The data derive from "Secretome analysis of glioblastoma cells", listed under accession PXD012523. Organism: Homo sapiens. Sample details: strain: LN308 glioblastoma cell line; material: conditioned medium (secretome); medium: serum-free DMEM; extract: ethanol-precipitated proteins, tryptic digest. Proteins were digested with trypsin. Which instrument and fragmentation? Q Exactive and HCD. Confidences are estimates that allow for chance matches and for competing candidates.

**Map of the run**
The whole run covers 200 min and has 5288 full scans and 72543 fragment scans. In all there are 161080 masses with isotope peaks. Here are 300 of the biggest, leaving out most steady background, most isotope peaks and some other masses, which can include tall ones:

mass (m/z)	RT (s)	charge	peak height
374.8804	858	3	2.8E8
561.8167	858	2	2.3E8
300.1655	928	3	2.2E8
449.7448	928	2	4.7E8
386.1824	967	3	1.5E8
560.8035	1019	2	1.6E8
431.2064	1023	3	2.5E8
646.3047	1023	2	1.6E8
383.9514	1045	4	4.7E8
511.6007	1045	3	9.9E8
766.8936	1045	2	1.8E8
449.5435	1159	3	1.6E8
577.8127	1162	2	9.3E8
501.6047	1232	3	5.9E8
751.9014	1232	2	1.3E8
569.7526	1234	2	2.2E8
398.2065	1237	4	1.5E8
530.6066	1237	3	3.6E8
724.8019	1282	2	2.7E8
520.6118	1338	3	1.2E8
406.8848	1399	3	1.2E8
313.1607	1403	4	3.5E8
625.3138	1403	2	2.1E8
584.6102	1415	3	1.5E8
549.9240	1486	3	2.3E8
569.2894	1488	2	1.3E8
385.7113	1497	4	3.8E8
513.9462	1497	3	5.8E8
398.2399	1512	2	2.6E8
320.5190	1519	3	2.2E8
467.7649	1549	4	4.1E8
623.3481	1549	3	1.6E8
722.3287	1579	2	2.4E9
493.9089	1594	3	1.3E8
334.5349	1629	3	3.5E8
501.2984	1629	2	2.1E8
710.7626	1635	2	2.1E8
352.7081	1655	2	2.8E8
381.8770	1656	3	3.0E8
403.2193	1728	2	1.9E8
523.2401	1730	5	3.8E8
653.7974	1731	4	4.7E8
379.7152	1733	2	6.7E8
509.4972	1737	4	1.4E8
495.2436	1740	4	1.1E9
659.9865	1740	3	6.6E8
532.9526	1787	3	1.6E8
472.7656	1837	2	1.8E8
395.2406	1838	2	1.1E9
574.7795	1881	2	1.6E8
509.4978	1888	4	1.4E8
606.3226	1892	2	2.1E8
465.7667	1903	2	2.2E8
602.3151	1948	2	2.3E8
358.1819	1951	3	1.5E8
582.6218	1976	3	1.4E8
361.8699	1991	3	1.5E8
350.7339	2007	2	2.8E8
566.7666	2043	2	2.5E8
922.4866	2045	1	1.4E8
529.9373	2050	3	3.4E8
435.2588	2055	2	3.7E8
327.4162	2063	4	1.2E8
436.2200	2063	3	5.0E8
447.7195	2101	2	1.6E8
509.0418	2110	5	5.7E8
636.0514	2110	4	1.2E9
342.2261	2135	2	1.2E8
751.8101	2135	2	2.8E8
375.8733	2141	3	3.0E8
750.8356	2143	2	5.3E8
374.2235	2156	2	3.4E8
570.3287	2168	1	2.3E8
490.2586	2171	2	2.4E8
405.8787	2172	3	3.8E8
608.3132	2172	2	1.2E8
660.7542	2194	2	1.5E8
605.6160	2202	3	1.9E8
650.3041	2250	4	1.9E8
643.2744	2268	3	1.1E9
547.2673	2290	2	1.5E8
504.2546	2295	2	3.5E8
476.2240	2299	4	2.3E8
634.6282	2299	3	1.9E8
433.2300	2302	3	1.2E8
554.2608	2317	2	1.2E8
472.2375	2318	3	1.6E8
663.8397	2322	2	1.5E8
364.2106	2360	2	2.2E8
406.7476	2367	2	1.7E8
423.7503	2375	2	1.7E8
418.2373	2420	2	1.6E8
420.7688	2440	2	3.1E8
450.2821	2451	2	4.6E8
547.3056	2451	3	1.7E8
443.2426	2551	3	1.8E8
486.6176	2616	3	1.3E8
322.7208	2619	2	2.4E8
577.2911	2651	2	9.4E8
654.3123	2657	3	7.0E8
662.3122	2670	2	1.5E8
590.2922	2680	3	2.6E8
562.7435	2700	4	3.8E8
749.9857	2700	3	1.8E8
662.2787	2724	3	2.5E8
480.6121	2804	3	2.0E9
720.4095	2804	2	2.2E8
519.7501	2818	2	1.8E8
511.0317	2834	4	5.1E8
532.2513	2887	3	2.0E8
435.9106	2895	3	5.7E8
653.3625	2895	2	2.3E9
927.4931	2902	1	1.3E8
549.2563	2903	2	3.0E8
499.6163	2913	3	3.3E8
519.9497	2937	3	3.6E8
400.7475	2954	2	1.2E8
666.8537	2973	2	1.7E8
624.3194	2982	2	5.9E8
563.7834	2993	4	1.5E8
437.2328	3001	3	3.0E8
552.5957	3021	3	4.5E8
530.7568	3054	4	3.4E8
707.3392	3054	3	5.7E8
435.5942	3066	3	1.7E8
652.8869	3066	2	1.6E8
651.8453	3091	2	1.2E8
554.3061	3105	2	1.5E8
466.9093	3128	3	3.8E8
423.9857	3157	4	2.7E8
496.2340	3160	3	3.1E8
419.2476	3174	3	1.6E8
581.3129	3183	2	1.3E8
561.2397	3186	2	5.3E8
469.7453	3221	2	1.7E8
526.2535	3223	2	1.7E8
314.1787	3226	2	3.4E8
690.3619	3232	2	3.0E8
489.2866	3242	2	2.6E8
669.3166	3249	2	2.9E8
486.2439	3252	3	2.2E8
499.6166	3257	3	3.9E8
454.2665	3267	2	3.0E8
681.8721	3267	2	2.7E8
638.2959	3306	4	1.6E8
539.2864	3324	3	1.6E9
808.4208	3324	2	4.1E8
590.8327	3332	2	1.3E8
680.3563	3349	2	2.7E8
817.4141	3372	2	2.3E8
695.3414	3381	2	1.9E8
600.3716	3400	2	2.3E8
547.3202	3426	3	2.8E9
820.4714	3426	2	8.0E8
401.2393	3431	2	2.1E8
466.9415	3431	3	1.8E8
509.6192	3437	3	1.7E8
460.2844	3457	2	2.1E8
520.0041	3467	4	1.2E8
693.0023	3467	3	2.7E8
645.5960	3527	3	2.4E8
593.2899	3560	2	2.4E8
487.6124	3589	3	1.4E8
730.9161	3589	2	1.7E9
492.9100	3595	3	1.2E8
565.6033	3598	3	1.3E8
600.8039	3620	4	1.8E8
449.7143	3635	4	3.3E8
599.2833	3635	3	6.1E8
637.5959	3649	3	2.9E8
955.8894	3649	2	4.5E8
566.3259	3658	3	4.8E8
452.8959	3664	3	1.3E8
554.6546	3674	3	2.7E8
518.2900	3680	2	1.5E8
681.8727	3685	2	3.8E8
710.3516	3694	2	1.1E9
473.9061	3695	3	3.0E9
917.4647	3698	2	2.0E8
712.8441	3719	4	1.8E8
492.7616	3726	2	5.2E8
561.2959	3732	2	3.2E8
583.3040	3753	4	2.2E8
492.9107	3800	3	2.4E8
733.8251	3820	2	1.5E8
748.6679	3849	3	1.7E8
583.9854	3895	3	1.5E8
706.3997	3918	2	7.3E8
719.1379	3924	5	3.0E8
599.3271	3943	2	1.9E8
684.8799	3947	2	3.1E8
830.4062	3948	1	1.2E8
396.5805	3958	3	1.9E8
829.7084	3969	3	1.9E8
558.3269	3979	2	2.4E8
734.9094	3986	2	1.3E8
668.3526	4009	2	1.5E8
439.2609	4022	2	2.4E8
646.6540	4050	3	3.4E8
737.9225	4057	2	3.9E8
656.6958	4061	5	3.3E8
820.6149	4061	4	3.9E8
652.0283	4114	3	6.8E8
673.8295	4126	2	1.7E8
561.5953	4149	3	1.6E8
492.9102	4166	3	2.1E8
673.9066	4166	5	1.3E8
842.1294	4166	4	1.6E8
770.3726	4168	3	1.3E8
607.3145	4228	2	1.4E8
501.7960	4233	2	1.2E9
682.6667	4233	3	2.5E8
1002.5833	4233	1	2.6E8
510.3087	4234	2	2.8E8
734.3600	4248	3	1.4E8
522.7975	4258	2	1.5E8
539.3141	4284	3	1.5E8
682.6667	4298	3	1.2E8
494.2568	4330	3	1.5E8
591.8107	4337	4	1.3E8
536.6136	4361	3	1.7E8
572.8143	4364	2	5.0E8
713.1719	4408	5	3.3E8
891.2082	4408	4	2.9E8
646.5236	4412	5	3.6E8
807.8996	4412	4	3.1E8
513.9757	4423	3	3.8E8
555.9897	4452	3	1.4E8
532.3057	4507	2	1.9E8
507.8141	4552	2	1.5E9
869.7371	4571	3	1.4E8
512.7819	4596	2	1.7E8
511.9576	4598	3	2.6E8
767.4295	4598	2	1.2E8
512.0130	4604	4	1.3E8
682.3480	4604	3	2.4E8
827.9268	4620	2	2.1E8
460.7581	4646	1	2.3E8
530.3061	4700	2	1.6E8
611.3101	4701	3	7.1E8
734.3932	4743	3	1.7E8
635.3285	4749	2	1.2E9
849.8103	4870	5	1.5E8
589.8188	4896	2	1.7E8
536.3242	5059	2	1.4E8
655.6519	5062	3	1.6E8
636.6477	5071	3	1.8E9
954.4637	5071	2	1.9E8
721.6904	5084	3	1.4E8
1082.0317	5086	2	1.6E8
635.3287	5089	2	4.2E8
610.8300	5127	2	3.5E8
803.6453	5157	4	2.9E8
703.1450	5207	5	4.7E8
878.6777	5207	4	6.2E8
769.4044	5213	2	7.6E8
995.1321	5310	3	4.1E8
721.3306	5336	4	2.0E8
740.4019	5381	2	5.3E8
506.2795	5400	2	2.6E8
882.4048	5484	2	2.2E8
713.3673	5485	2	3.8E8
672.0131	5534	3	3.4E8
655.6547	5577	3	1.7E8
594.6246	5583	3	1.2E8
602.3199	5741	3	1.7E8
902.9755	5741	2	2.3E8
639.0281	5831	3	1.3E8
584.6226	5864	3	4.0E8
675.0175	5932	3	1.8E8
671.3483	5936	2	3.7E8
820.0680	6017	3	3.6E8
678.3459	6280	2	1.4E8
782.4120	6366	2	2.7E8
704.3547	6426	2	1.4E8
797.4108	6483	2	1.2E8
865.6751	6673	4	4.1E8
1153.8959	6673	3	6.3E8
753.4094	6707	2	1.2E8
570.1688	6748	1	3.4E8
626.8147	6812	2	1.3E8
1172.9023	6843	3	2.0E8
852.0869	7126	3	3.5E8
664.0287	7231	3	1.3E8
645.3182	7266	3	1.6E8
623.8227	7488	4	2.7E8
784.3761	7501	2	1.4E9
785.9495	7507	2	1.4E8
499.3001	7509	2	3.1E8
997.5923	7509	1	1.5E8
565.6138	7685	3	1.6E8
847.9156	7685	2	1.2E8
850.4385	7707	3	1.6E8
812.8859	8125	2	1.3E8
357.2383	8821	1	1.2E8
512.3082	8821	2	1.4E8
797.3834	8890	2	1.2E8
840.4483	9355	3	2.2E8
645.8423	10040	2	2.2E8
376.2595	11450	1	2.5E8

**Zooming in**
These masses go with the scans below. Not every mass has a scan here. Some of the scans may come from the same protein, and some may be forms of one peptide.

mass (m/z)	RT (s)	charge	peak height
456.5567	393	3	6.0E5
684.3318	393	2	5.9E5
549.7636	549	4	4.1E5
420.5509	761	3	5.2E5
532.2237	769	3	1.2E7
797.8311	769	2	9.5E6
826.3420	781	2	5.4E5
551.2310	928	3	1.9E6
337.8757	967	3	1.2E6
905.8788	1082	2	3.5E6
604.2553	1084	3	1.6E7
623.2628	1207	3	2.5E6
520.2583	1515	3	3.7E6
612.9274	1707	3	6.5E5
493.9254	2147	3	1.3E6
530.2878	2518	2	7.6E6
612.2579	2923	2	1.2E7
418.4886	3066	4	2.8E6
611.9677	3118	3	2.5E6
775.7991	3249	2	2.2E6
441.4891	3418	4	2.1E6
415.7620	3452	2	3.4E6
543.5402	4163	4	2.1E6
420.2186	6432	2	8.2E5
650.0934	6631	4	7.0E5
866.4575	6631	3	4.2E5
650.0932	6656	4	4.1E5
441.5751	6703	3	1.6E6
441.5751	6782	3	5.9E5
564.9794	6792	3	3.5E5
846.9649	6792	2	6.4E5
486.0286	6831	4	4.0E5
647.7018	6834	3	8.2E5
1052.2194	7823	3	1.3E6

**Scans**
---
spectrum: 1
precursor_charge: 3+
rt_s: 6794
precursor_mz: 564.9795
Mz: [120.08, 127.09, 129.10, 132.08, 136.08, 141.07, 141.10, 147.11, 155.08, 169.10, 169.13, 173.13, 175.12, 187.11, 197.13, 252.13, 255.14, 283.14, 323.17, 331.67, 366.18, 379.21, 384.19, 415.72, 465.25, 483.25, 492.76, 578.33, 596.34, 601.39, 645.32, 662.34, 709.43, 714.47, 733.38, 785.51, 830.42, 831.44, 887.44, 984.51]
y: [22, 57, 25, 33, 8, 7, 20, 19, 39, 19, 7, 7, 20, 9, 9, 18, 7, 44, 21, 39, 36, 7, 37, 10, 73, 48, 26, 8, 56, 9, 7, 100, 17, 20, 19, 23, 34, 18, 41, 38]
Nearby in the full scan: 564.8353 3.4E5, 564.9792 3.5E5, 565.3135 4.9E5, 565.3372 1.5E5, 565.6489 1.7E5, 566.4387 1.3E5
Assignments: [(120.08, "immonium F"), (127.09, "a1+"), (141.10, "PA-CO internal"), (155.08, "b1+"), (169.10, "PA internal"), (175.12, "y1+"), (252.13, "PGP internal"), (255.14, "a2+"), (283.14, "b2+"), (323.17, "PGPA internal"), (331.67, "y5++"), (366.18, "b3-H2O+"), (379.21, "y3+"), (384.19, "b3+"), (415.72, "y7++"), (465.25, "b4-H2O+"), (483.25, "b4+"), (492.76, "y9++"), (578.33, "b5-H2O+"), (596.34, "b5+"), (645.32, "y5-NH3+"), (662.34, "y5+"), (709.43, "b6+"), (733.38, "y6+"), (830.42, "y7+"), (887.44, "y8+"), (984.51, "y9+")]
Top hit: [+57.0215]-PQTVILPGPAPWGFR
Conf.: 0.85
Alternative assignments: none of these, probability 0.15

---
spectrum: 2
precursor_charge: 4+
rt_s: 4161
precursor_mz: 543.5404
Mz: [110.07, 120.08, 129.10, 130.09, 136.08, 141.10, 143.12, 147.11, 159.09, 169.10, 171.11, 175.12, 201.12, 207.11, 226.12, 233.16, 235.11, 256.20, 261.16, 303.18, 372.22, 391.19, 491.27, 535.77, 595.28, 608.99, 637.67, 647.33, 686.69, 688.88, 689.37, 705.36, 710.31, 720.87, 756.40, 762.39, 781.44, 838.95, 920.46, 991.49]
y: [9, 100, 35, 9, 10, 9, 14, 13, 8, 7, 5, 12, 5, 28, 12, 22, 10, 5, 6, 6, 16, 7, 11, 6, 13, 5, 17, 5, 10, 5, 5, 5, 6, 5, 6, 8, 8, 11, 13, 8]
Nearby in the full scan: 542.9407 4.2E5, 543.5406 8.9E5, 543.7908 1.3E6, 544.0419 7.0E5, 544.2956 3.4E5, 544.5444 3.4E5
Assignments: [(110.07, "immonium H"), (120.08, "immonium F"), (129.10, "y1-H2O+"), (130.09, "y1-NH3+"), (147.11, "y1+"), (159.09, "immonium W"), (207.11, "FS-CO internal"), (226.12, "PQ internal"), (233.16, "a2+"), (235.11, "FS internal"), (261.16, "b2+"), (372.22, "y3+"), (637.67, "y16+++"), (686.69, "y17+++"), (688.88, "y11++"), (689.37, "y11++ 13C"), (756.40, "y6+"), (781.44, "y13++"), (838.95, "y14++"), (991.49, "b9-H2O+")]
Top hit: IFSFDGKDVLRHPTWPQK
Conf.: 0.90

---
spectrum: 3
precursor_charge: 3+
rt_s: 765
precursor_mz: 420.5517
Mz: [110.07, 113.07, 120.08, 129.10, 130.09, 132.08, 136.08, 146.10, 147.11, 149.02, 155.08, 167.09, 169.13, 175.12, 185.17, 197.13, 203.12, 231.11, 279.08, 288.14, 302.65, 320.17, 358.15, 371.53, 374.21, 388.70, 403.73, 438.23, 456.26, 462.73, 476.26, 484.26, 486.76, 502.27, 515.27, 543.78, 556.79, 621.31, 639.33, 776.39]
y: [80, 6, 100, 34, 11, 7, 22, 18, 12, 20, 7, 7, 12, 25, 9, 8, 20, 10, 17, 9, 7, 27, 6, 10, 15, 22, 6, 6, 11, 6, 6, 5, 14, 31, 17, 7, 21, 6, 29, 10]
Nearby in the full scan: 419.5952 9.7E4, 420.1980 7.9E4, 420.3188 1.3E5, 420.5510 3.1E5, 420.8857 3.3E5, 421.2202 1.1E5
Assignments: [(110.07, "immonium H"), (120.08, "immonium F"), (146.10, "a1+"), (155.08, "GP internal"), (169.13, "PV-CO internal"), (175.12, "y1+"), (197.13, "PV internal"), (203.12, "a2+"), (231.11, "b2+"), (288.14, "b3+"), (320.17, "y5++"), (374.21, "y3+"), (388.70, "y6++"), (438.23, "y7++"), (456.26, "a5+"), (484.26, "b5+"), (486.76, "y8++"), (502.27, "y4+"), (515.27, "y9++"), (543.78, "y10++"), (621.31, "b6+"), (639.33, "y5+"), (776.39, "y6+")]
Top hit: [+26.0157]-FGGPVHHQAQR
Conf.: 0.80
Alternative assignments: none of these, probability 0.20

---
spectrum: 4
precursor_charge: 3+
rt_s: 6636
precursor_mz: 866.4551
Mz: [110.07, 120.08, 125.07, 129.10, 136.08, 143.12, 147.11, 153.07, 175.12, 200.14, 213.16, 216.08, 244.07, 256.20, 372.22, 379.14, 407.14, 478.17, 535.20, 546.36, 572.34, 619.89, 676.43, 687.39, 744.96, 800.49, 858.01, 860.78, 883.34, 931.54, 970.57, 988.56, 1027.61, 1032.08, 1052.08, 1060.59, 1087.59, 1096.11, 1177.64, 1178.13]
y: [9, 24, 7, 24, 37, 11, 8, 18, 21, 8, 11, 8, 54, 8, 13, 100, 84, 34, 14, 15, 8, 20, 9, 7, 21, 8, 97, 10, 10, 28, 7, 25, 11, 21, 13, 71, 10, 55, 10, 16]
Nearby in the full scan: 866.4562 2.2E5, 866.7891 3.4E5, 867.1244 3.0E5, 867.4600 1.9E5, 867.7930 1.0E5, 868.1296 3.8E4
Assignments: [(110.07, "immonium H"), (120.08, "immonium F"), (136.08, "immonium Y"), (175.12, "y1+"), (213.16, "LV internal"), (216.08, "a2+"), (244.07, "b2+"), (379.14, "a3+"), (407.14, "b3+"), (478.17, "b4+"), (535.20, "b5+"), (546.36, "y10++"), (619.89, "y11++"), (676.43, "y12++"), (744.96, "y13++"), (858.01, "y15++"), (860.78, "parent-NH3+++"), (883.34, "b8+"), (931.54, "y16++"), (988.56, "y17++"), (1032.08, "y18++"), (1052.08, "y19-NH3++"), (1060.59, "y19++"), (1087.59, "y20-NH3++"), (1096.11, "y20++"), (1177.64, "y21++"), (1178.13, "y21++ 13C")]
Top hit: [+26.0157]-C[+57.0215]GYAGSNFPEHIFPALVGRPIIR
Conf.: 0.90

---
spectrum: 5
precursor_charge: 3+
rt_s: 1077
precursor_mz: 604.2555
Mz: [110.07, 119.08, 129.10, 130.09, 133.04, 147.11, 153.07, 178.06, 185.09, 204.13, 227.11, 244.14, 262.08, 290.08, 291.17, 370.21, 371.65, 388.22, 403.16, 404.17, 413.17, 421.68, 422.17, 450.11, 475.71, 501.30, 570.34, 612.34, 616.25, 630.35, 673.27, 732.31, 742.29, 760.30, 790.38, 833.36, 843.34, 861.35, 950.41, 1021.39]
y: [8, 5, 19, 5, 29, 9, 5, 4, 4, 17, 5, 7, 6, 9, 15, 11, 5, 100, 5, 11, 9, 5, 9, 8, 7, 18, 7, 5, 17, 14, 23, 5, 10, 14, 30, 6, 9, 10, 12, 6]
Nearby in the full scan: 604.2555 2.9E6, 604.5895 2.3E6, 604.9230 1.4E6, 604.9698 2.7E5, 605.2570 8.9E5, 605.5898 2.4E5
Assignments: [(129.10, "y1-H2O+"), (130.09, "y1-NH3+"), (133.04, "immonium C(cam)"), (147.11, "y1+"), (185.09, "PS internal"), (204.13, "y2+"), (227.11, "b2-NH3+"), (244.14, "b2+"), (262.08, "TC[+57.0215] internal"), (290.08, "C[+57.0215]E internal"), (291.17, "y3+"), (370.21, "y4-H2O+"), (371.65, "b7-H2O++"), (388.22, "y4+"), (403.16, "C[+57.0215]EL internal"), (404.17, "b3+"), (422.17, "b8-H2O++"), (450.11, "C[+57.0215]C[+57.0215]E internal"), (475.71, "y8++"), (501.30, "y5+"), (612.34, "y6-H2O+"), (616.25, "b5+"), (630.35, "y6+"), (673.27, "b6+"), (732.31, "a7+"), (742.29, "b7-H2O+"), (760.30, "b7+"), (790.38, "y7+"), (833.36, "a8+"), (843.34, "b8-H2O+"), (861.35, "b8+"), (950.41, "y8+"), (1021.39, "b9+")]
Top hit: SRC[+57.0215]PDGSTC[+57.0215]C[+57.0215]ELPSGK
Conf.: 0.99

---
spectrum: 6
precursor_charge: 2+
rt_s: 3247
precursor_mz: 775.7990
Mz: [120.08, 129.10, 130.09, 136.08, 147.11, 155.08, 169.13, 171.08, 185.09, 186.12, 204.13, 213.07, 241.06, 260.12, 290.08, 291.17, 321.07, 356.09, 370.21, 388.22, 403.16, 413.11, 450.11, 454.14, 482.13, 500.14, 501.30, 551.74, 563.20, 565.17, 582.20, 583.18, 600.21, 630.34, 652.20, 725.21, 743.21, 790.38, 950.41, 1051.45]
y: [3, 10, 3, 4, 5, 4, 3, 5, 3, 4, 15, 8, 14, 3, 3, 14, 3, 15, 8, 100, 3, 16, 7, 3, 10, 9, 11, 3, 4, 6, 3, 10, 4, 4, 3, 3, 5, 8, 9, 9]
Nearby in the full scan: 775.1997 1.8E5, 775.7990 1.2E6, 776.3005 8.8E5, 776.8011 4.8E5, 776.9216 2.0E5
Relative to scan 5, this peptide measures about 260.16 Da lighter. Recurring here: scan 5's y1+, y2+, y3+, y4+, y5+, y6+, y7+ and y8+. Shifted by that mass: scan 5's b5+ to 356.09 (b3+ here), b6+ to 413.11 (b4+ here), b7+ to 500.14 (b5+ here).
Assignments: [(129.10, "y1-H2O+"), (130.09, "y1-NH3+"), (147.11, "y1+"), (185.09, "PS internal"), (186.12, "y2-H2O+"), (204.13, "y2+"), (213.07, "a2+"), (241.06, "b2+"), (290.08, "C[+57.0215]E internal"), (291.17, "y3+"), (321.07, "C[+57.0215]C[+57.0215] internal"), (356.09, "b3+"), (370.21, "y4-H2O+"), (388.22, "y4+"), (403.16, "C[+57.0215]EL internal"), (413.11, "b4+"), (450.11, "C[+57.0215]C[+57.0215]E internal"), (482.13, "b5-H2O+"), (500.14, "b5+"), (501.30, "y5+"), (563.20, "C[+57.0215]C[+57.0215]EL internal"), (583.18, "b6-H2O+"), (630.34, "y6+"), (743.21, "b7-H2O+"), (790.38, "y7+"), (950.41, "y8+"), (1051.45, "y9+")]
Top hit: C[+39.9949]PDGSTC[+57.0215]C[+57.0215]ELPSGK
Conf.: 0.75
Alternative assignments: none of these, probability 0.25

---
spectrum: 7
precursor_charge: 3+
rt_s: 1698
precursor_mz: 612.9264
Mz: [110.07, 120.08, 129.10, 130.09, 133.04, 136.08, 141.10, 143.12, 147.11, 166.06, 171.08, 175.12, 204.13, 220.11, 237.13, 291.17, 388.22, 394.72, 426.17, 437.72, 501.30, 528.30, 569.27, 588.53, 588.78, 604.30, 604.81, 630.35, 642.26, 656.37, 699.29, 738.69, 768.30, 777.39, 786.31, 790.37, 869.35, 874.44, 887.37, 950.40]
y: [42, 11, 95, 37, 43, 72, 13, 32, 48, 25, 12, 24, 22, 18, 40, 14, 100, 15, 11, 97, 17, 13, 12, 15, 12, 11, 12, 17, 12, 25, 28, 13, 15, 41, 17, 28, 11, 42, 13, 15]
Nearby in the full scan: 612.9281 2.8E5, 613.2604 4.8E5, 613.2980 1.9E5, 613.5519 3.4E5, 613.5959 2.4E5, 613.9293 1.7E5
Compared with scan 5, the neutral mass is about 26.01 Da heavier. The peaks in common include scan 5's y1+, y2+, y3+, y4+, y5+, y6+, y7+ and y8+. Moved by the same mass: scan 5's b5+ to 642.26, b6+ to 699.29, b7+ to 786.31, b8+ to 887.37.
Assignments: [(129.10, "y1-H2O+"), (130.09, "y1-NH3+"), (133.04, "immonium C(cam)"), (147.11, "y1+"), (204.13, "y2+"), (291.17, "y3+"), (388.22, "y4+"), (501.30, "y5+"), (630.35, "y6+"), (642.26, "b5+"), (699.29, "b6+"), (768.30, "b7-H2O+"), (786.31, "b7+"), (790.37, "y7+"), (869.35, "b8-H2O+"), (887.37, "b8+"), (950.40, "y8+")]
Top hit: [+26.0157]-SRC[+57.0215]PDGSTC[+57.0215]C[+57.0215]ELPSGK
Conf.: 0.75
Alternative assignments: none of these, probability 0.25

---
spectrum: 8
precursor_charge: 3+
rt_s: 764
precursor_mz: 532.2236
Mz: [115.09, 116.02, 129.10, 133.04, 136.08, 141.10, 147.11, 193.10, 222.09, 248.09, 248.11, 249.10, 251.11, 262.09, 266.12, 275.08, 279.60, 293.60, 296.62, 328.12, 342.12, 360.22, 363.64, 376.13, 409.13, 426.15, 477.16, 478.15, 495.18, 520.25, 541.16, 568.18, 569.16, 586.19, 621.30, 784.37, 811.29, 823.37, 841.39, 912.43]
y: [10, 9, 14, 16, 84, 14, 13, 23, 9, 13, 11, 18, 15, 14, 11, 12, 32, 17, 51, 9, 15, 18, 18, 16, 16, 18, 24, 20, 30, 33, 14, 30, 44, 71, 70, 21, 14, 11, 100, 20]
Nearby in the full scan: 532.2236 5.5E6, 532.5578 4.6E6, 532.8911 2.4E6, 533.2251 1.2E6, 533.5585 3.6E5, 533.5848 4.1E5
Assignments: [(129.10, "y1-H2O+"), (133.04, "immonium C(cam)"), (136.08, "immonium Y"), (147.11, "y1+"), (248.11, "b2-H2O+"), (249.10, "b2-NH3+"), (262.09, "TC[+57.0215] internal"), (266.12, "b2+"), (275.08, "C[+57.0215]N internal"), (293.60, "b4++"), (342.12, "b5++"), (360.22, "y3+"), (376.13, "TC[+57.0215]N internal"), (409.13, "b3-NH3+"), (426.15, "b3+"), (520.25, "y4+"), (568.18, "b4-H2O+"), (569.16, "b4-NH3+"), (586.19, "b4+"), (621.30, "y5+"), (784.37, "y6+"), (811.29, "b7+"), (823.37, "y7-H2O+"), (841.39, "y7+"), (912.43, "y8+")]
Top hit: QHC[+57.0215]C[+57.0215]PAGYTC[+57.0215]NVK
Conf.: 0.99

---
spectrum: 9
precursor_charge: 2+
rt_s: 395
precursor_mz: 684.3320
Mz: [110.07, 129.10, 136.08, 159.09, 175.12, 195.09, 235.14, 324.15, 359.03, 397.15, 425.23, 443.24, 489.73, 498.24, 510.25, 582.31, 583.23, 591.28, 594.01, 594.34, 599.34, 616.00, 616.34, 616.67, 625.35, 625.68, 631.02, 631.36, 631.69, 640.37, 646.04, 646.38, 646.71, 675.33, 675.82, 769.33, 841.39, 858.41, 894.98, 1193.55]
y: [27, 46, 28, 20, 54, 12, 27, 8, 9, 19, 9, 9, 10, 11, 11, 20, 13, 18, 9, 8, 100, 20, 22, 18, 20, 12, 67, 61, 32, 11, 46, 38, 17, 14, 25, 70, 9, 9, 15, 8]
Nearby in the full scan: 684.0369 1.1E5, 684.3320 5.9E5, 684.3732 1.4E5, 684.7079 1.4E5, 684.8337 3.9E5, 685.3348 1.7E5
Assignments: [(110.07, "immonium H"), (159.09, "immonium W"), (175.12, "y1+"), (195.09, "HG internal"), (397.15, "HGSD internal"), (425.23, "PNGR internal"), (489.73, "y9-NH3++"), (498.24, "y9++"), (510.25, "b4+"), (582.31, "y5-NH3+"), (591.28, "y10++"), (599.34, "y5+"), (675.33, "parent-H2O++"), (675.82, "parent-NH3++"), (769.33, "b7+"), (841.39, "y8-NH3+"), (858.41, "y8+"), (1193.55, "b11+")]
Top hit: SVWHGSDPNGRR
Conf.: 0.90

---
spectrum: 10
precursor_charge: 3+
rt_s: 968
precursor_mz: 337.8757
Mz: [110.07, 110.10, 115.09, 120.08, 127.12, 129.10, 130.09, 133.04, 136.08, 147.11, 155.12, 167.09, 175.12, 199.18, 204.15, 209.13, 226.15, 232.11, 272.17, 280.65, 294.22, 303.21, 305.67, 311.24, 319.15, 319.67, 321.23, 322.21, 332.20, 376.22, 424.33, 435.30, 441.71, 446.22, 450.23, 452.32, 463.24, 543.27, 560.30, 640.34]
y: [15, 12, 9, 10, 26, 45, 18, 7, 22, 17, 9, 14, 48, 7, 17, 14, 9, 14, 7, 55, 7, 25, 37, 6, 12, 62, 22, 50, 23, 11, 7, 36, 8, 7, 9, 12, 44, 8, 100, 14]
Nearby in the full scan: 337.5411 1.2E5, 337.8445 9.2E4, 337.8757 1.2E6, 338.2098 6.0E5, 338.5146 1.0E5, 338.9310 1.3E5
Assignments: [(127.12, "a1+"), (133.04, "immonium C(cam)"), (155.12, "b1+"), (175.12, "y1+"), (209.13, "b2-NH3+"), (226.15, "b2+"), (280.65, "y4++"), (303.21, "y2+"), (311.24, "a3+"), (321.23, "b3-H2O+"), (322.21, "b3-NH3+"), (332.20, "parent-NH3+++"), (424.33, "a4+"), (435.30, "b4-NH3+"), (446.22, "y3-NH3+"), (452.32, "b4+"), (463.24, "y3+"), (543.27, "y4-NH3+"), (560.30, "y4+")]
Top hit: [+26.0157]-KALIPC[+57.0215]KR
Conf.: 0.60
Alternative assignments: none of these, probability 0.40

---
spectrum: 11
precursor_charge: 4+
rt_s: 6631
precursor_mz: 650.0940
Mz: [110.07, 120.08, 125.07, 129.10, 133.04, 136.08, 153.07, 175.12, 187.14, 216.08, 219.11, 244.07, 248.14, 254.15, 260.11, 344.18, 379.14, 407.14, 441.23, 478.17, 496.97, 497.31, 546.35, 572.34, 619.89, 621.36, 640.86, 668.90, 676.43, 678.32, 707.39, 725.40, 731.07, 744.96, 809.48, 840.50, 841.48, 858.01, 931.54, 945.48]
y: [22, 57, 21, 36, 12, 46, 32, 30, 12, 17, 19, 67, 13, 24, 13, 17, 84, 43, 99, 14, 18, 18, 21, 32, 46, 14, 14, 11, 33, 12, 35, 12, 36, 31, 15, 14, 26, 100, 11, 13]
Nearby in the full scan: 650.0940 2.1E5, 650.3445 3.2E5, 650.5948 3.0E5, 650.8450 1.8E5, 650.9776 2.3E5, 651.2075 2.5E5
Same neutral mass as scan 4, at another charge and at about the same time. Recurring here: scan 4's b4+, y1+, y10++, y11++, y12++, y13++, y15++ and y16++.
Assignments: [(110.07, "immonium H"), (120.08, "immonium F"), (133.04, "immonium C(cam)"), (136.08, "immonium Y"), (175.12, "y1+"), (216.08, "a2+"), (244.07, "b2+"), (379.14, "a3+"), (407.14, "b3+"), (478.17, "b4+"), (496.97, "y13+++"), (497.31, "y13+++ 13C"), (546.35, "y10++"), (572.34, "y15+++"), (619.89, "y11++"), (621.36, "y16+++"), (676.43, "y12++"), (707.39, "y19+++"), (731.07, "y20+++"), (744.96, "y13++"), (809.48, "y14++"), (858.01, "y15++"), (931.54, "y16++")]
Top hit: [+26.0157]-C[+57.0215]GYAGSNFPEHIFPALVGRPIIR
Conf.: 0.90

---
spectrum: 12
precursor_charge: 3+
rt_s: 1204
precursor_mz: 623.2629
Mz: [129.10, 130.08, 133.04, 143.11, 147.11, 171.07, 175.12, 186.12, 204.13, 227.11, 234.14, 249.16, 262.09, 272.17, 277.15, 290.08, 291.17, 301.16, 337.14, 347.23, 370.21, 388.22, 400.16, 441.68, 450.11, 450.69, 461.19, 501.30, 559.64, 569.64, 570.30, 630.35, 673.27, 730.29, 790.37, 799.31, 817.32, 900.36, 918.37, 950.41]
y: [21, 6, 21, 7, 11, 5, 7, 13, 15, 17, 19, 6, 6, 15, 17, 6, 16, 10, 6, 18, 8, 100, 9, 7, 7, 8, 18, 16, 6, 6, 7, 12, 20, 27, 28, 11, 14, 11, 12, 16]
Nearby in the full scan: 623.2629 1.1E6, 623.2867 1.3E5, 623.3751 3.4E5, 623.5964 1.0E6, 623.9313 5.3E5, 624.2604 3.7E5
Compared with scan 5, this peptide measures about 57.02 Da heavier. Shared peaks include scan 5's y2+, y3+, y4+, y5+, y6+, y7+ and y8+. Moved by the same mass: that scan's b2+ to 301.16, b3+ to 461.19, b5+ to 673.27, b6+ to 730.29, b7+ to 817.32.
Assignments: [(204.13, "y2+"), (262.09, "TC[+57.0215] internal"), (290.08, "C[+57.0215]E internal"), (291.17, "y3+"), (301.16, "b2+"), (337.14, "b5++"), (370.21, "y4-H2O+"), (388.22, "y4+"), (400.16, "b7-H2O++"), (450.11, "C[+57.0215]C[+57.0215]E internal"), (450.69, "b8-H2O++"), (461.19, "b3+"), (501.30, "y5+"), (630.35, "y6+"), (673.27, "b5+"), (730.29, "b6+"), (790.37, "y7+"), (799.31, "b7-H2O+"), (817.32, "b7+"), (900.36, "b8-H2O+"), (918.37, "b8+"), (950.41, "y8+")]
Top hit: [+57.0215]-SRC[+57.0215]PDGSTC[+57.0215]C[+57.0215]ELPSGK
Conf.: 0.75
Alternative assignments: none of these, probability 0.25

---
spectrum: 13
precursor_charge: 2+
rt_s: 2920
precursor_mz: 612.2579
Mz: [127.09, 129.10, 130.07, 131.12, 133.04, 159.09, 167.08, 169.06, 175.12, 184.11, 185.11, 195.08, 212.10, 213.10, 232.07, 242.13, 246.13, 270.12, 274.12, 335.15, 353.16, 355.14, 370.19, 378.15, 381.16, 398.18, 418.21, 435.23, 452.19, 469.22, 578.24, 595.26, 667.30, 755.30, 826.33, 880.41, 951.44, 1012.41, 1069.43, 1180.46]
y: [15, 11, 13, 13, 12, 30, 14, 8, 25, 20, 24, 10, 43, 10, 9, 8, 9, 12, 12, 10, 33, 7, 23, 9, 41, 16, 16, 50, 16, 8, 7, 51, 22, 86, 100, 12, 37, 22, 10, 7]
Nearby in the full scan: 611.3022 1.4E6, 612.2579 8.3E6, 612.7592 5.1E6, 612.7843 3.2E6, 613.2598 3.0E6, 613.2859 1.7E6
Assignments: [(127.09, "a1+"), (133.04, "immonium C(cam)"), (159.09, "immonium W"), (175.12, "y1+"), (184.11, "a2+"), (195.08, "b2-NH3+"), (212.10, "b2+"), (232.07, "AC[+57.0215] internal"), (370.19, "a3+"), (378.15, "y5++"), (381.16, "b3-NH3+"), (398.18, "b3+"), (418.21, "y3-NH3+"), (435.23, "y3+"), (452.19, "b4-NH3+"), (469.22, "b4+"), (578.24, "y4-NH3+"), (595.26, "y4+"), (755.30, "y5+"), (826.33, "y6+"), (1012.41, "y7+"), (1069.43, "y8+")]
Top hit: [+26.0157]-QGWAC[+57.0215]C[+57.0215]PYR
Conf.: 0.90

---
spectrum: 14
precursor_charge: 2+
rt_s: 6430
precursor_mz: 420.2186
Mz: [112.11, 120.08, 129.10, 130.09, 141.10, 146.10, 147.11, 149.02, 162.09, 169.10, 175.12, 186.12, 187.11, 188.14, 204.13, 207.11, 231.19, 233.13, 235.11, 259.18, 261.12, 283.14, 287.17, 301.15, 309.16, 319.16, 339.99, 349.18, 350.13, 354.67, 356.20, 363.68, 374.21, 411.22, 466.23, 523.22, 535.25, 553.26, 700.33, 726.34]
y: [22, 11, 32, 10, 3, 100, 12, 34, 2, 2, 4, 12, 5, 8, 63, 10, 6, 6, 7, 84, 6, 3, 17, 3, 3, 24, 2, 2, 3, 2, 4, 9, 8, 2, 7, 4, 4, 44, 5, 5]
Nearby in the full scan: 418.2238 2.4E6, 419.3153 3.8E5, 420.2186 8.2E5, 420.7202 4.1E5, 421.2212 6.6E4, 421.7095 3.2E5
Assignments: [(112.11, "a1+"), (120.08, "immonium F"), (129.10, "y1-H2O+"), (130.09, "y1-NH3+"), (147.11, "y1+"), (186.12, "y2-H2O+"), (187.11, "y2-NH3+"), (204.13, "y2+"), (207.11, "FS-CO internal"), (235.11, "FS internal"), (259.18, "a2+"), (287.17, "b2+"), (301.15, "y3-H2O+"), (319.16, "y3+"), (350.13, "SFD internal"), (356.20, "b3-H2O+"), (374.21, "b3+"), (466.23, "y4+"), (535.25, "y5-H2O+"), (553.26, "y5+"), (700.33, "y6+")]
Top hit: [+26.0157]-IFSFDGK
Conf.: 0.85
Alternative assignments: none of these, probability 0.15

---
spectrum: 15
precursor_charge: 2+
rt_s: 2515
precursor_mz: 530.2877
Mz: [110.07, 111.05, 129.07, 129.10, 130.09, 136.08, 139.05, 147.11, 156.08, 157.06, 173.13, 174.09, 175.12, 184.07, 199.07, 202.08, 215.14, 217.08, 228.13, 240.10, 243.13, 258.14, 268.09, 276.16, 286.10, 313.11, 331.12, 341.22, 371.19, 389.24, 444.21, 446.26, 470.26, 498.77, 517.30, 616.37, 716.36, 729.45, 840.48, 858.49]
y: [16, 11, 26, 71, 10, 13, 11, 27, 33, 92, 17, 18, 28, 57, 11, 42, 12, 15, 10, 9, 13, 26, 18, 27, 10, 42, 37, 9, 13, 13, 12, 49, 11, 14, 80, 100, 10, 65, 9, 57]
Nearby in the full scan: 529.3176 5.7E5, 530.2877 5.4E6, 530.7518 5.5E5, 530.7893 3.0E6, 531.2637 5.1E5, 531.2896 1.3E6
Assignments: [(129.07, "AG internal"), (129.10, "y1-H2O+"), (130.09, "y1-NH3+"), (147.11, "y1+"), (174.09, "a2+"), (184.07, "b2-H2O+"), (199.07, "SE-H2O internal"), (202.08, "b2+"), (215.14, "EI-CO internal"), (217.08, "SE internal"), (228.13, "VAG internal"), (243.13, "EI internal"), (258.14, "y2-H2O+"), (276.16, "y2+"), (313.11, "b3-H2O+"), (331.12, "b3+"), (341.22, "IVAG internal"), (371.19, "AGLE internal"), (389.24, "y3+"), (444.21, "b4+"), (446.26, "y4+"), (517.30, "y5+"), (616.37, "y6+"), (729.45, "y7+"), (840.48, "y8-H2O+"), (858.49, "y8+")]
Top hit: [+57.0215]-GSEIVAGLEK
Conf.: 0.70
Alternative assignments: none of these, probability 0.30

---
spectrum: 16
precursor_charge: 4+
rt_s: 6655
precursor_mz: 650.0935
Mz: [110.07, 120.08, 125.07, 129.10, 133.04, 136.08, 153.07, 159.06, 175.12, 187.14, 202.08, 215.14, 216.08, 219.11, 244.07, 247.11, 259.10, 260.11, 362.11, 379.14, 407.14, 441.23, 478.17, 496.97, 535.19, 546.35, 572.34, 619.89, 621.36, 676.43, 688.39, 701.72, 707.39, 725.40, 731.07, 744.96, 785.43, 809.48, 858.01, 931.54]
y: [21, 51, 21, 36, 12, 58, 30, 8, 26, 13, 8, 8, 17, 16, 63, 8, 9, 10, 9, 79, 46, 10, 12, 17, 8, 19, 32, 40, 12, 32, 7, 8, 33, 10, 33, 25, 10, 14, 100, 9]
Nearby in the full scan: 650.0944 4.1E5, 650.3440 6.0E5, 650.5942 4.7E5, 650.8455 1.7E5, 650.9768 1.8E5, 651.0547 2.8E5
Same neutral mass as scan 4, in a different charge state and at about the same time. Shared peaks include that scan's b5+, y1+, y10++, y11++, y12++, y13++, y15++ and y16++.
Assignments: [(110.07, "immonium H"), (120.08, "immonium F"), (133.04, "immonium C(cam)"), (136.08, "immonium Y"), (159.06, "a1+"), (175.12, "y1+"), (202.08, "SN internal"), (216.08, "a2+"), (244.07, "b2+"), (259.10, "GSN internal"), (379.14, "a3+"), (407.14, "b3+"), (478.17, "b4+"), (496.97, "y13+++"), (535.19, "b5+"), (546.35, "y10++"), (572.34, "y15+++"), (619.89, "y11++"), (621.36, "y16+++"), (676.43, "y12++"), (688.39, "y18+++"), (707.39, "y19+++"), (731.07, "y20+++"), (744.96, "y13++"), (785.43, "y21+++"), (809.48, "y14++"), (858.01, "y15++"), (931.54, "y16++")]
Top hit: [+26.0157]-C[+57.0215]GYAGSNFPEHIFPALVGRPIIR
Conf.: 0.90

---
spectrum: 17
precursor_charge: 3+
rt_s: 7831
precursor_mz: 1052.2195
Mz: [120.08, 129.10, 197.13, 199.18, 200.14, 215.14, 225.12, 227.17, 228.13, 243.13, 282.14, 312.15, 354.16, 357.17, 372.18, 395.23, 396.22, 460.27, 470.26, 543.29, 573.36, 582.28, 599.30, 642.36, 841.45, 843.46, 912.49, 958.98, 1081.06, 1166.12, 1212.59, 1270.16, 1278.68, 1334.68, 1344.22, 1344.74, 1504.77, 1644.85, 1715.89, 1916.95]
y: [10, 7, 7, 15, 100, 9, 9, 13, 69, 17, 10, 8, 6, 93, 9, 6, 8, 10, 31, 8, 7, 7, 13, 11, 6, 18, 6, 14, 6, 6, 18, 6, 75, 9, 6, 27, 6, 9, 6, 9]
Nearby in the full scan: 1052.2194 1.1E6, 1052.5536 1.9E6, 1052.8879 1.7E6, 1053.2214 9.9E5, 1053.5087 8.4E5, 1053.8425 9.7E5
Assignments: [(120.08, "immonium F"), (129.10, "y1-H2O+"), (200.14, "a2+"), (215.14, "LE-CO internal"), (225.12, "LE-H2O internal"), (228.13, "b2+"), (243.13, "LE internal"), (354.16, "ELE-H2O internal"), (357.17, "b3+"), (372.18, "ELE internal"), (396.22, "PGAGL internal"), (460.27, "y4+"), (470.26, "b4+"), (543.29, "PGAGLF internal"), (573.36, "y5+"), (599.30, "b5+"), (1081.06, "y21++"), (1166.12, "y23++"), (1270.16, "y26-NH3++"), (1278.68, "y26++"), (1334.68, "y27-NH3++"), (1344.74, "y12+"), (1504.77, "b30++"), (1644.85, "y16+"), (1715.89, "y17+")]
Top hit: [+57.0215]-GLELEPGAGLFVAQAGGADPDKFQGVIAELK
Conf.: 0.40
Alternative assignments: none of these, probability 0.60

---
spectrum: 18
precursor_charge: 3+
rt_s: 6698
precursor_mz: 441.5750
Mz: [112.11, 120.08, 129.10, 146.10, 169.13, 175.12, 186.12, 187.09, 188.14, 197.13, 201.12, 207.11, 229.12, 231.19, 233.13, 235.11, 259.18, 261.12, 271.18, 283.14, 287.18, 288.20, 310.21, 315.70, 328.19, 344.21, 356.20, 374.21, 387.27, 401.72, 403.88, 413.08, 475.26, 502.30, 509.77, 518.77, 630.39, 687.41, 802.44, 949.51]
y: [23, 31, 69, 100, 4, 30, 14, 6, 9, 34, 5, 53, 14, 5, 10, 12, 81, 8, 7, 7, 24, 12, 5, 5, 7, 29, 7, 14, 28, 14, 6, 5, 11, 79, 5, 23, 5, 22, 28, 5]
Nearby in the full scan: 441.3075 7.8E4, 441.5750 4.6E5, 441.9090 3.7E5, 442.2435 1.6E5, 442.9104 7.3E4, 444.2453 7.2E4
Relative to scan 14, this peptide measures about 483.28 Da heavier. Shared peaks include scan 14's b2+ and b3+. Moved by the same mass: scan 14's y1+ to 630.39 (y5+ here), y2+ to 687.41 (y6+ here), y3+ to 802.44 (y7+ here), y4+ to 949.51 (y8+ here).
Assignments: [(112.11, "a1+"), (120.08, "immonium F"), (175.12, "y1+"), (186.12, "GK internal"), (207.11, "FS-CO internal"), (235.11, "FS internal"), (259.18, "a2+"), (271.18, "y2-NH3+"), (287.18, "b2+"), (288.20, "y2+"), (315.70, "y5++"), (328.19, "DVL internal"), (344.21, "y6++"), (356.20, "b3-H2O+"), (374.21, "b3+"), (387.27, "y3+"), (401.72, "y7++"), (475.26, "y8++"), (502.30, "y4+"), (509.77, "y9-H2O++"), (518.77, "y9++"), (630.39, "y5+"), (687.41, "y6+"), (802.44, "y7+"), (949.51, "y8+")]
Top hit: [+26.0157]-IFSFDGKDVLR
Conf.: 0.85
Alternative assignments: none of these, probability 0.15

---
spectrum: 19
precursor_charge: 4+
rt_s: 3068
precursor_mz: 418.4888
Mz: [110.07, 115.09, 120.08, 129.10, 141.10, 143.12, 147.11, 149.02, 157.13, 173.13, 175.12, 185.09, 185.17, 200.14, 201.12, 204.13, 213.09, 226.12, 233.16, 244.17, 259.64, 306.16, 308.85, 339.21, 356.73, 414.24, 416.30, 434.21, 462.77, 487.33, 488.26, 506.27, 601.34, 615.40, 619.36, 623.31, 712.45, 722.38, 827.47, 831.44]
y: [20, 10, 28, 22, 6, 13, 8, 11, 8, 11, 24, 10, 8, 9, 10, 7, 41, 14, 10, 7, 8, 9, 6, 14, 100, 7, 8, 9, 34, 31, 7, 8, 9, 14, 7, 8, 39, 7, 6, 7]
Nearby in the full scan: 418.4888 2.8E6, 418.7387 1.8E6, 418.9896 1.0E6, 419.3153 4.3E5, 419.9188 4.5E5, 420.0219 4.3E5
Assignments: [(110.07, "immonium H"), (173.13, "LS-CO internal"), (175.12, "y1+"), (185.09, "PD-CO internal"), (200.14, "y3-NH3++"), (201.12, "LS internal"), (213.09, "PD internal"), (226.12, "b2+"), (306.16, "PAH internal"), (308.85, "y8+++"), (356.73, "y6++"), (414.24, "y7++"), (416.30, "y3+"), (434.21, "b4+"), (462.77, "y8++"), (487.33, "y4+"), (506.27, "PAHLS internal"), (615.40, "y5+"), (619.36, "y11++"), (712.45, "y6+"), (827.47, "y7+")]
Top hit: [+57.0215]-APAHLSLPDPQALKR
Conf.: 0.65
Alternative assignments: APAH[+57.0215]LSLPDPQALKR, probability 0.05; none of these, probability 0.30
The fragments leave the site open.

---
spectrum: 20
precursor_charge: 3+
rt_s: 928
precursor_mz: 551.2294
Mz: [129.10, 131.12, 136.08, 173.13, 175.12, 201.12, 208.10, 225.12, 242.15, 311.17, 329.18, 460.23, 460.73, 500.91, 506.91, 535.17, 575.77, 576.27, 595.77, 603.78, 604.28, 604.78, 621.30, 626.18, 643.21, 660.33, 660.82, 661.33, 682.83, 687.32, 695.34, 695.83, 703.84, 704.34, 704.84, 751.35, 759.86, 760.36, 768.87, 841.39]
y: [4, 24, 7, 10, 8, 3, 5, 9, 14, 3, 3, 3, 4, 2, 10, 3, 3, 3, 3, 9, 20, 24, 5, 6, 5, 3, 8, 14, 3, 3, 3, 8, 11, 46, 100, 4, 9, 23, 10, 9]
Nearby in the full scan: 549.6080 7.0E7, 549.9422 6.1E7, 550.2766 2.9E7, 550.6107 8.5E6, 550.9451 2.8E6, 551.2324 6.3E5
Assignments: [(129.10, "y1-H2O+"), (136.08, "immonium Y"), (604.28, "y5-NH3+"), (621.30, "y5+"), (626.18, "b4-NH3+"), (643.21, "b4+"), (841.39, "y7+")]
Top hit: [+57.0215]-QHC[+57.0215]C[+57.0215]PAGYTC[+57.0215]NVK
Conf.: 0.20
Alternative assignments: QH[+57.0215]C[+57.0215]C[+57.0215]PAGYTC[+57.0215]NVK, probability 0.15; none of these, probability 0.65
The fragments leave the site open.

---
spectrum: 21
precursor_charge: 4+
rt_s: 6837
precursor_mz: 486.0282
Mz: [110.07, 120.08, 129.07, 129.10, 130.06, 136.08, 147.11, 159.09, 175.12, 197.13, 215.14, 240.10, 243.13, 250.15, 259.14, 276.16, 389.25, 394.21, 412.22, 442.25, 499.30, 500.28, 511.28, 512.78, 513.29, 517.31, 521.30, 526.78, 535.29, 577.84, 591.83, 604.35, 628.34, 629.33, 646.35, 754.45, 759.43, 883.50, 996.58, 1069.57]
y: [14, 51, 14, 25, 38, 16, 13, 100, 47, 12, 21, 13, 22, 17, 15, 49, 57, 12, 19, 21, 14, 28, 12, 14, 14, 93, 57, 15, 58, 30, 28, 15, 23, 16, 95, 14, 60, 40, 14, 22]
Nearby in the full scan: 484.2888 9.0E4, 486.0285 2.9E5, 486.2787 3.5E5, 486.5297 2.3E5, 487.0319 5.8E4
Assignments: [(159.09, "immonium W"), (175.12, "y1+"), (197.13, "LT-H2O internal"), (215.14, "LT internal"), (243.13, "LE internal"), (250.15, "y4-H2O++"), (259.14, "y2-NH3+"), (276.16, "y2+"), (389.25, "y3+"), (442.25, "b7++"), (499.30, "y4-H2O+"), (500.28, "y4-NH3+"), (517.31, "y4+"), (526.78, "b8-NH3++"), (535.29, "b8++"), (591.83, "b9++"), (628.34, "y5-H2O+"), (646.35, "y5+"), (754.45, "b6+"), (759.43, "y6+"), (883.50, "b7+"), (1069.57, "b8+")]
Top hit: KRLNLEEWILEQLTR
Conf.: 0.99

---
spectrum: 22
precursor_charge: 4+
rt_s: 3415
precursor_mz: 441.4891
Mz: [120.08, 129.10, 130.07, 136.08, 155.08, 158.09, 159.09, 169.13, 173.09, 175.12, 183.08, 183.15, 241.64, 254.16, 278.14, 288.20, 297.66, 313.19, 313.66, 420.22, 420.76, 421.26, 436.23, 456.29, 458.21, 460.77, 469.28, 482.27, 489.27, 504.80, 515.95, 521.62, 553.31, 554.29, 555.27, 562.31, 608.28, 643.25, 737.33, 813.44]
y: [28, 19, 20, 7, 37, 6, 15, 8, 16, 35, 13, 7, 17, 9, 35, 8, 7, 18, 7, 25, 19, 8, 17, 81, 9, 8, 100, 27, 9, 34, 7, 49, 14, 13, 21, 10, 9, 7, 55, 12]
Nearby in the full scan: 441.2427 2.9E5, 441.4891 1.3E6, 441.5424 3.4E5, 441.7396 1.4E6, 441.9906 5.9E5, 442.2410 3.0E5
Assignments: [(158.09, "y1-NH3+"), (159.09, "immonium W"), (173.09, "a2+"), (175.12, "y1+"), (183.08, "b2-H2O+"), (254.16, "PR internal"), (288.20, "y2+"), (313.19, "y8+++"), (420.76, "y7++"), (436.23, "b4-H2O+"), (456.29, "y4+"), (458.21, "RWD internal"), (460.77, "y8-NH3++"), (469.28, "y8++"), (482.27, "PLRD internal"), (489.27, "y12+++"), (504.80, "y9++"), (521.62, "y13+++"), (553.31, "y5-H2O+"), (554.29, "y5-NH3+"), (555.27, "PRWD internal"), (562.31, "y10++"), (737.33, "b6-H2O+")]
Top hit: EAPRWDAPLRDPALR
Conf.: 0.99

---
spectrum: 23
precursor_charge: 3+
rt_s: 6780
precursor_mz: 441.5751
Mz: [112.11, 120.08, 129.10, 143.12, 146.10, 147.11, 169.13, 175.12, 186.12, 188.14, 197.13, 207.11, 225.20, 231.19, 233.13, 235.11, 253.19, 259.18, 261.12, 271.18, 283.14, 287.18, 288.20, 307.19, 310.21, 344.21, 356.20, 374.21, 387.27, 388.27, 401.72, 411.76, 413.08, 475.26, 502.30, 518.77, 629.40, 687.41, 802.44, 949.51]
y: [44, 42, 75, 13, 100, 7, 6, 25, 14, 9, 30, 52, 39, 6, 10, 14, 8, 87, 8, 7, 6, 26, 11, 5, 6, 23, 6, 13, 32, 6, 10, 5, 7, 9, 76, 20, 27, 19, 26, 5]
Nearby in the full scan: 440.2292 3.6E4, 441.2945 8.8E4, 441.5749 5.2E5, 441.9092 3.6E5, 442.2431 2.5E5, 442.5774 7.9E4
Same precursor as scan 18. Recurring here: that scan's y4+, y6+, y6++, y7+, y7++, y8+, y8++ and y9++.
Assignments: [(112.11, "a1+"), (120.08, "immonium F"), (175.12, "y1+"), (186.12, "GK internal"), (207.11, "FS-CO internal"), (235.11, "FS internal"), (259.18, "a2+"), (271.18, "y2-NH3+"), (287.18, "b2+"), (288.20, "y2+"), (307.19, "y5-NH3++"), (344.21, "y6++"), (356.20, "b3-H2O+"), (374.21, "b3+"), (387.27, "y3+"), (401.72, "y7++"), (475.26, "y8++"), (502.30, "y4+"), (518.77, "y9++"), (687.41, "y6+"), (802.44, "y7+"), (949.51, "y8+")]
Top hit: [+26.0157]-IFSFDGKDVLR
Conf.: 0.85
Alternative assignments: none of these, probability 0.15

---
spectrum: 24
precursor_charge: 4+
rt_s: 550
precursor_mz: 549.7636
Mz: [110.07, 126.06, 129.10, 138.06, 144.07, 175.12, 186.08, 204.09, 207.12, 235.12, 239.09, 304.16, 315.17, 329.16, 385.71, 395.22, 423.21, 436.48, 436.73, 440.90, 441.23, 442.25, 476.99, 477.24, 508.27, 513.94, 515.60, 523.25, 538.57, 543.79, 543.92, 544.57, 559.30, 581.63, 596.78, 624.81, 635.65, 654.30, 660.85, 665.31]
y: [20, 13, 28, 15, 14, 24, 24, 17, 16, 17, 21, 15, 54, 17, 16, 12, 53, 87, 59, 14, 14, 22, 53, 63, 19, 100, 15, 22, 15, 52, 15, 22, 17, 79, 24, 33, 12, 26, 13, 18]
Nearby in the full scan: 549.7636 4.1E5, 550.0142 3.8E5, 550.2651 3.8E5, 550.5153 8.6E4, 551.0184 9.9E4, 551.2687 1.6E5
Assignments: no ion series assigned
Top hit: none found

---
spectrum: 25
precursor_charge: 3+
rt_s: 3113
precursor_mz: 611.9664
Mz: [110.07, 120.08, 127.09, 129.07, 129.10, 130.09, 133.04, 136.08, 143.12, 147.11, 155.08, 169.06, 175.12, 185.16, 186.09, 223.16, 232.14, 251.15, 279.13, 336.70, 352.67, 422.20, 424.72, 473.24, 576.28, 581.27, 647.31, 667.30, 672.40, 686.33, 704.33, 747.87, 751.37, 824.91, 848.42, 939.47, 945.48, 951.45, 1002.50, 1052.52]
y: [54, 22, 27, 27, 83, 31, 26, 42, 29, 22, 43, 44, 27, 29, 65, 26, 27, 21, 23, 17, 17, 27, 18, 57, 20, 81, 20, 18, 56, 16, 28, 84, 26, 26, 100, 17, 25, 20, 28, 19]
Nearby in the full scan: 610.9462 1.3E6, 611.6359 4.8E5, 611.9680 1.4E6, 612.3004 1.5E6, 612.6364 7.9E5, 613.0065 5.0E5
Assignments: [(127.09, "PG-CO internal"), (136.08, "immonium Y"), (155.08, "PG internal"), (169.06, "b2-NH3+"), (175.12, "y1+"), (186.09, "b2+"), (232.14, "y2+"), (422.20, "PGPP[+15.9949]G internal"), (424.72, "y8++"), (473.24, "y9++"), (581.27, "y5+"), (686.33, "b8-H2O+"), (704.33, "b8+"), (747.87, "y15++"), (751.37, "y7+"), (824.91, "y17++"), (848.42, "y8+"), (945.48, "y9+"), (1002.50, "y10+")]
Top hit: GQPGPP[+15.9949]GPQGPPGIGYEGR
Conf.: 0.60
Alternative assignments: GQP[+15.9949]GPPGPQGPPGIGYEGR, probability 0.05; none of these, probability 0.35
The fragments leave the site open.

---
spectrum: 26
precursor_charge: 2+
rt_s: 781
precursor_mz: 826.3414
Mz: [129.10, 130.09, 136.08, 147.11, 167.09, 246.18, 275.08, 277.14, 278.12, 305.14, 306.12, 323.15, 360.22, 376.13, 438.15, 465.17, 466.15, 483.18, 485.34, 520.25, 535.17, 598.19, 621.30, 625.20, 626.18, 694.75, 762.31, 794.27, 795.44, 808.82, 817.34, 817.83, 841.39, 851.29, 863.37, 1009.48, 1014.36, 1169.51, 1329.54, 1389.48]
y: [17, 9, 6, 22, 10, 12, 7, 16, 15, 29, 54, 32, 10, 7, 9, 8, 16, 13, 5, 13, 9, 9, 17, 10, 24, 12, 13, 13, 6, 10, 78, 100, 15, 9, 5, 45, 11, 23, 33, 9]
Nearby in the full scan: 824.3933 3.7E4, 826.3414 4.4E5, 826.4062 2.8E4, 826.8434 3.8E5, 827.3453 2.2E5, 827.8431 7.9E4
Compared with scan 8, the neutral mass is about 57.02 Da heavier. Shared peaks include that scan's y1+, y3+, y4+, y5+ and y7+. Shifted by that mass: scan 8's b2+ to 323.15, b3+ to 483.18.
Assignments: [(129.10, "y1-H2O+"), (130.09, "y1-NH3+"), (136.08, "immonium Y"), (147.11, "y1+"), (246.18, "y2+"), (275.08, "C[+57.0215]N internal"), (305.14, "b2-H2O+"), (306.12, "b2-NH3+"), (323.15, "b2+"), (360.22, "y3+"), (376.13, "TC[+57.0215]N internal"), (465.17, "b3-H2O+"), (466.15, "b3-NH3+"), (483.18, "b3+"), (520.25, "y4+"), (621.30, "y5+"), (625.20, "b4-H2O+"), (626.18, "b4-NH3+"), (694.75, "b11-H2O++"), (762.31, "y12++"), (794.27, "b6-NH3+"), (817.34, "parent-H2O++"), (817.83, "parent-NH3++"), (841.39, "y7+"), (851.29, "b7-NH3+"), (1009.48, "y9+"), (1014.36, "b8-NH3+"), (1169.51, "y10+"), (1329.54, "y11+"), (1389.48, "b11-NH3+")]
Top hit: QH[+57.0215]C[+57.0215]C[+57.0215]PAGYTC[+57.0215]NVK
Conf.: 0.75
Alternative assignments: none of these, probability 0.25

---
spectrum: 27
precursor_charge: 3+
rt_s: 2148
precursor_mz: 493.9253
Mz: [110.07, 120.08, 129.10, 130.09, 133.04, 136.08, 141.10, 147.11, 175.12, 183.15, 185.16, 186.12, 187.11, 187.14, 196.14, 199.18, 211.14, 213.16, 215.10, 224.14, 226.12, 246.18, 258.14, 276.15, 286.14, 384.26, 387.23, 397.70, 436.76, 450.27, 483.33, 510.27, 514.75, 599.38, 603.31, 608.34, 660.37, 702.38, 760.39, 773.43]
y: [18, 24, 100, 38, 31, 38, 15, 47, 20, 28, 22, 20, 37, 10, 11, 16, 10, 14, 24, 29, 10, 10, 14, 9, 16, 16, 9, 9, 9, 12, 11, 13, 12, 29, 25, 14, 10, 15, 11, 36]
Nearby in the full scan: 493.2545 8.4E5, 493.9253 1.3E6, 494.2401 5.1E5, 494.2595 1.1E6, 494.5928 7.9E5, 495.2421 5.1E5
Assignments: [(120.08, "immonium F"), (129.10, "y1-H2O+"), (130.09, "y1-NH3+"), (133.04, "immonium C(cam)"), (147.11, "y1+"), (186.12, "b1+"), (246.18, "y2+"), (384.26, "b3+"), (450.27, "y4+"), (483.33, "b4+"), (608.34, "y6+")]
Top hit: [+57.0215]-KVVVC[+57.0215]DNGTGFVK
Conf.: 0.65
Alternative assignments: K[+57.0215]VVVC[+57.0215]DNGTGFVK, probability 0.20; none of these, probability 0.15
The fragments leave the site open.

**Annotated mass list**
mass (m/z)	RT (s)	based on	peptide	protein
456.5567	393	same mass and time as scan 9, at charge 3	SVWHGSDPNGRR	COL18A1
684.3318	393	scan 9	SVWHGSDPNGRR	COL18A1
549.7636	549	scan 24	no label	-
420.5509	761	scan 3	[+26.0157]-FGGPVHHQAQR (uncertain)	ELAVL1, if the peptide is right
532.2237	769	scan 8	QHC[+57.0215]C[+57.0215]PAGYTC[+57.0215]NVK	GRN
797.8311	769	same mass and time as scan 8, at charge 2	QHC[+57.0215]C[+57.0215]PAGYTC[+57.0215]NVK	GRN
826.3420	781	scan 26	QH[+57.0215]C[+57.0215]C[+57.0215]PAGYTC[+57.0215]NVK (uncertain)	GRN, if the peptide is right
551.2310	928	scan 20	[+57.0215]-QHC[+57.0215]C[+57.0215]PAGYTC[+57.0215]NVK (only a guess)	GRN, if the peptide is right
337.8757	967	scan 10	[+26.0157]-KALIPC[+57.0215]KR (uncertain)	EPDR1, if the peptide is right
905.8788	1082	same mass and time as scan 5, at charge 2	SRC[+57.0215]PDGSTC[+57.0215]C[+57.0215]ELPSGK	GRN
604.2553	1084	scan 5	SRC[+57.0215]PDGSTC[+57.0215]C[+57.0215]ELPSGK	GRN
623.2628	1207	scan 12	[+57.0215]-SRC[+57.0215]PDGSTC[+57.0215]C[+57.0215]ELPSGK (uncertain)	GRN, if the peptide is right
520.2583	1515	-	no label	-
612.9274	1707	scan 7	[+26.0157]-SRC[+57.0215]PDGSTC[+57.0215]C[+57.0215]ELPSGK (uncertain)	GRN, if the peptide is right
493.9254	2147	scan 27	[+57.0215]-KVVVC[+57.0215]DNGTGFVK (site uncertain)	ACTR2
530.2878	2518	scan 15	[+57.0215]-GSEIVAGLEK (uncertain)	GRN, if the peptide is right
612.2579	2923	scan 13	[+26.0157]-QGWAC[+57.0215]C[+57.0215]PYR	GRN
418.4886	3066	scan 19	[+57.0215]-APAHLSLPDPQALKR (uncertain)	GRN, if the peptide is right
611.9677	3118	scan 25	GQPGPP[+15.9949]GPQGPPGIGYEGR (uncertain)	COL18A1, if the peptide is right
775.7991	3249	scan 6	C[+39.9949]PDGSTC[+57.0215]C[+57.0215]ELPSGK (uncertain)	GRN, if the peptide is right
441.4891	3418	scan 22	EAPRWDAPLRDPALR	GRN
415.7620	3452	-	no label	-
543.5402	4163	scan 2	IFSFDGKDVLRHPTWPQK	COL18A1
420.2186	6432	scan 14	[+26.0157]-IFSFDGK	COL18A1
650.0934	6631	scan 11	[+26.0157]-C[+57.0215]GYAGSNFPEHIFPALVGRPIIR	ACTR2
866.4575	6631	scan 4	[+26.0157]-C[+57.0215]GYAGSNFPEHIFPALVGRPIIR	ACTR2
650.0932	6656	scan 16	[+26.0157]-C[+57.0215]GYAGSNFPEHIFPALVGRPIIR	ACTR2
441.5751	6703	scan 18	[+26.0157]-IFSFDGKDVLR	COL18A1
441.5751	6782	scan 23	[+26.0157]-IFSFDGKDVLR	COL18A1
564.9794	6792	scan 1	[+57.0215]-PQTVILPGPAPWGFR	PDLIM3
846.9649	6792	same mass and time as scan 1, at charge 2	[+57.0215]-PQTVILPGPAPWGFR	PDLIM3
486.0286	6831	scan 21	KRLNLEEWILEQLTR	PPP1R14B
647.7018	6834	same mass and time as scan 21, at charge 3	KRLNLEEWILEQLTR	PPP1R14B
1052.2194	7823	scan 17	[+57.0215]-GLELEPGAGLFVAQAGGADPDKFQGVIAELK (only a guess)	COL18A1, if the peptide is right

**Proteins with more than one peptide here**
- Scans 2, 9, 14, 18 and 23: 4 peptides of Collagen alpha-1(XVIII) chain (COL18A1, P39060). These scans cover residues 1671-1700 of its 1754 residues. Scans 17 and 25 may belong here too.
- Scans 4, 11, 16 and 27: 2 peptides of Actin-related protein 2 (ACTR2, P61160). These scans cover residues 7-42 of its 394 residues.
- Scans 5, 8, 13 and 22: 4 peptides of Progranulin (GRN, P28799). These scans cover residues 213-228, 479-491, 539-547 and 576-590 of its 593 residues. Scans 6, 7, 12, 15, 19, 20 and 26 may belong here too.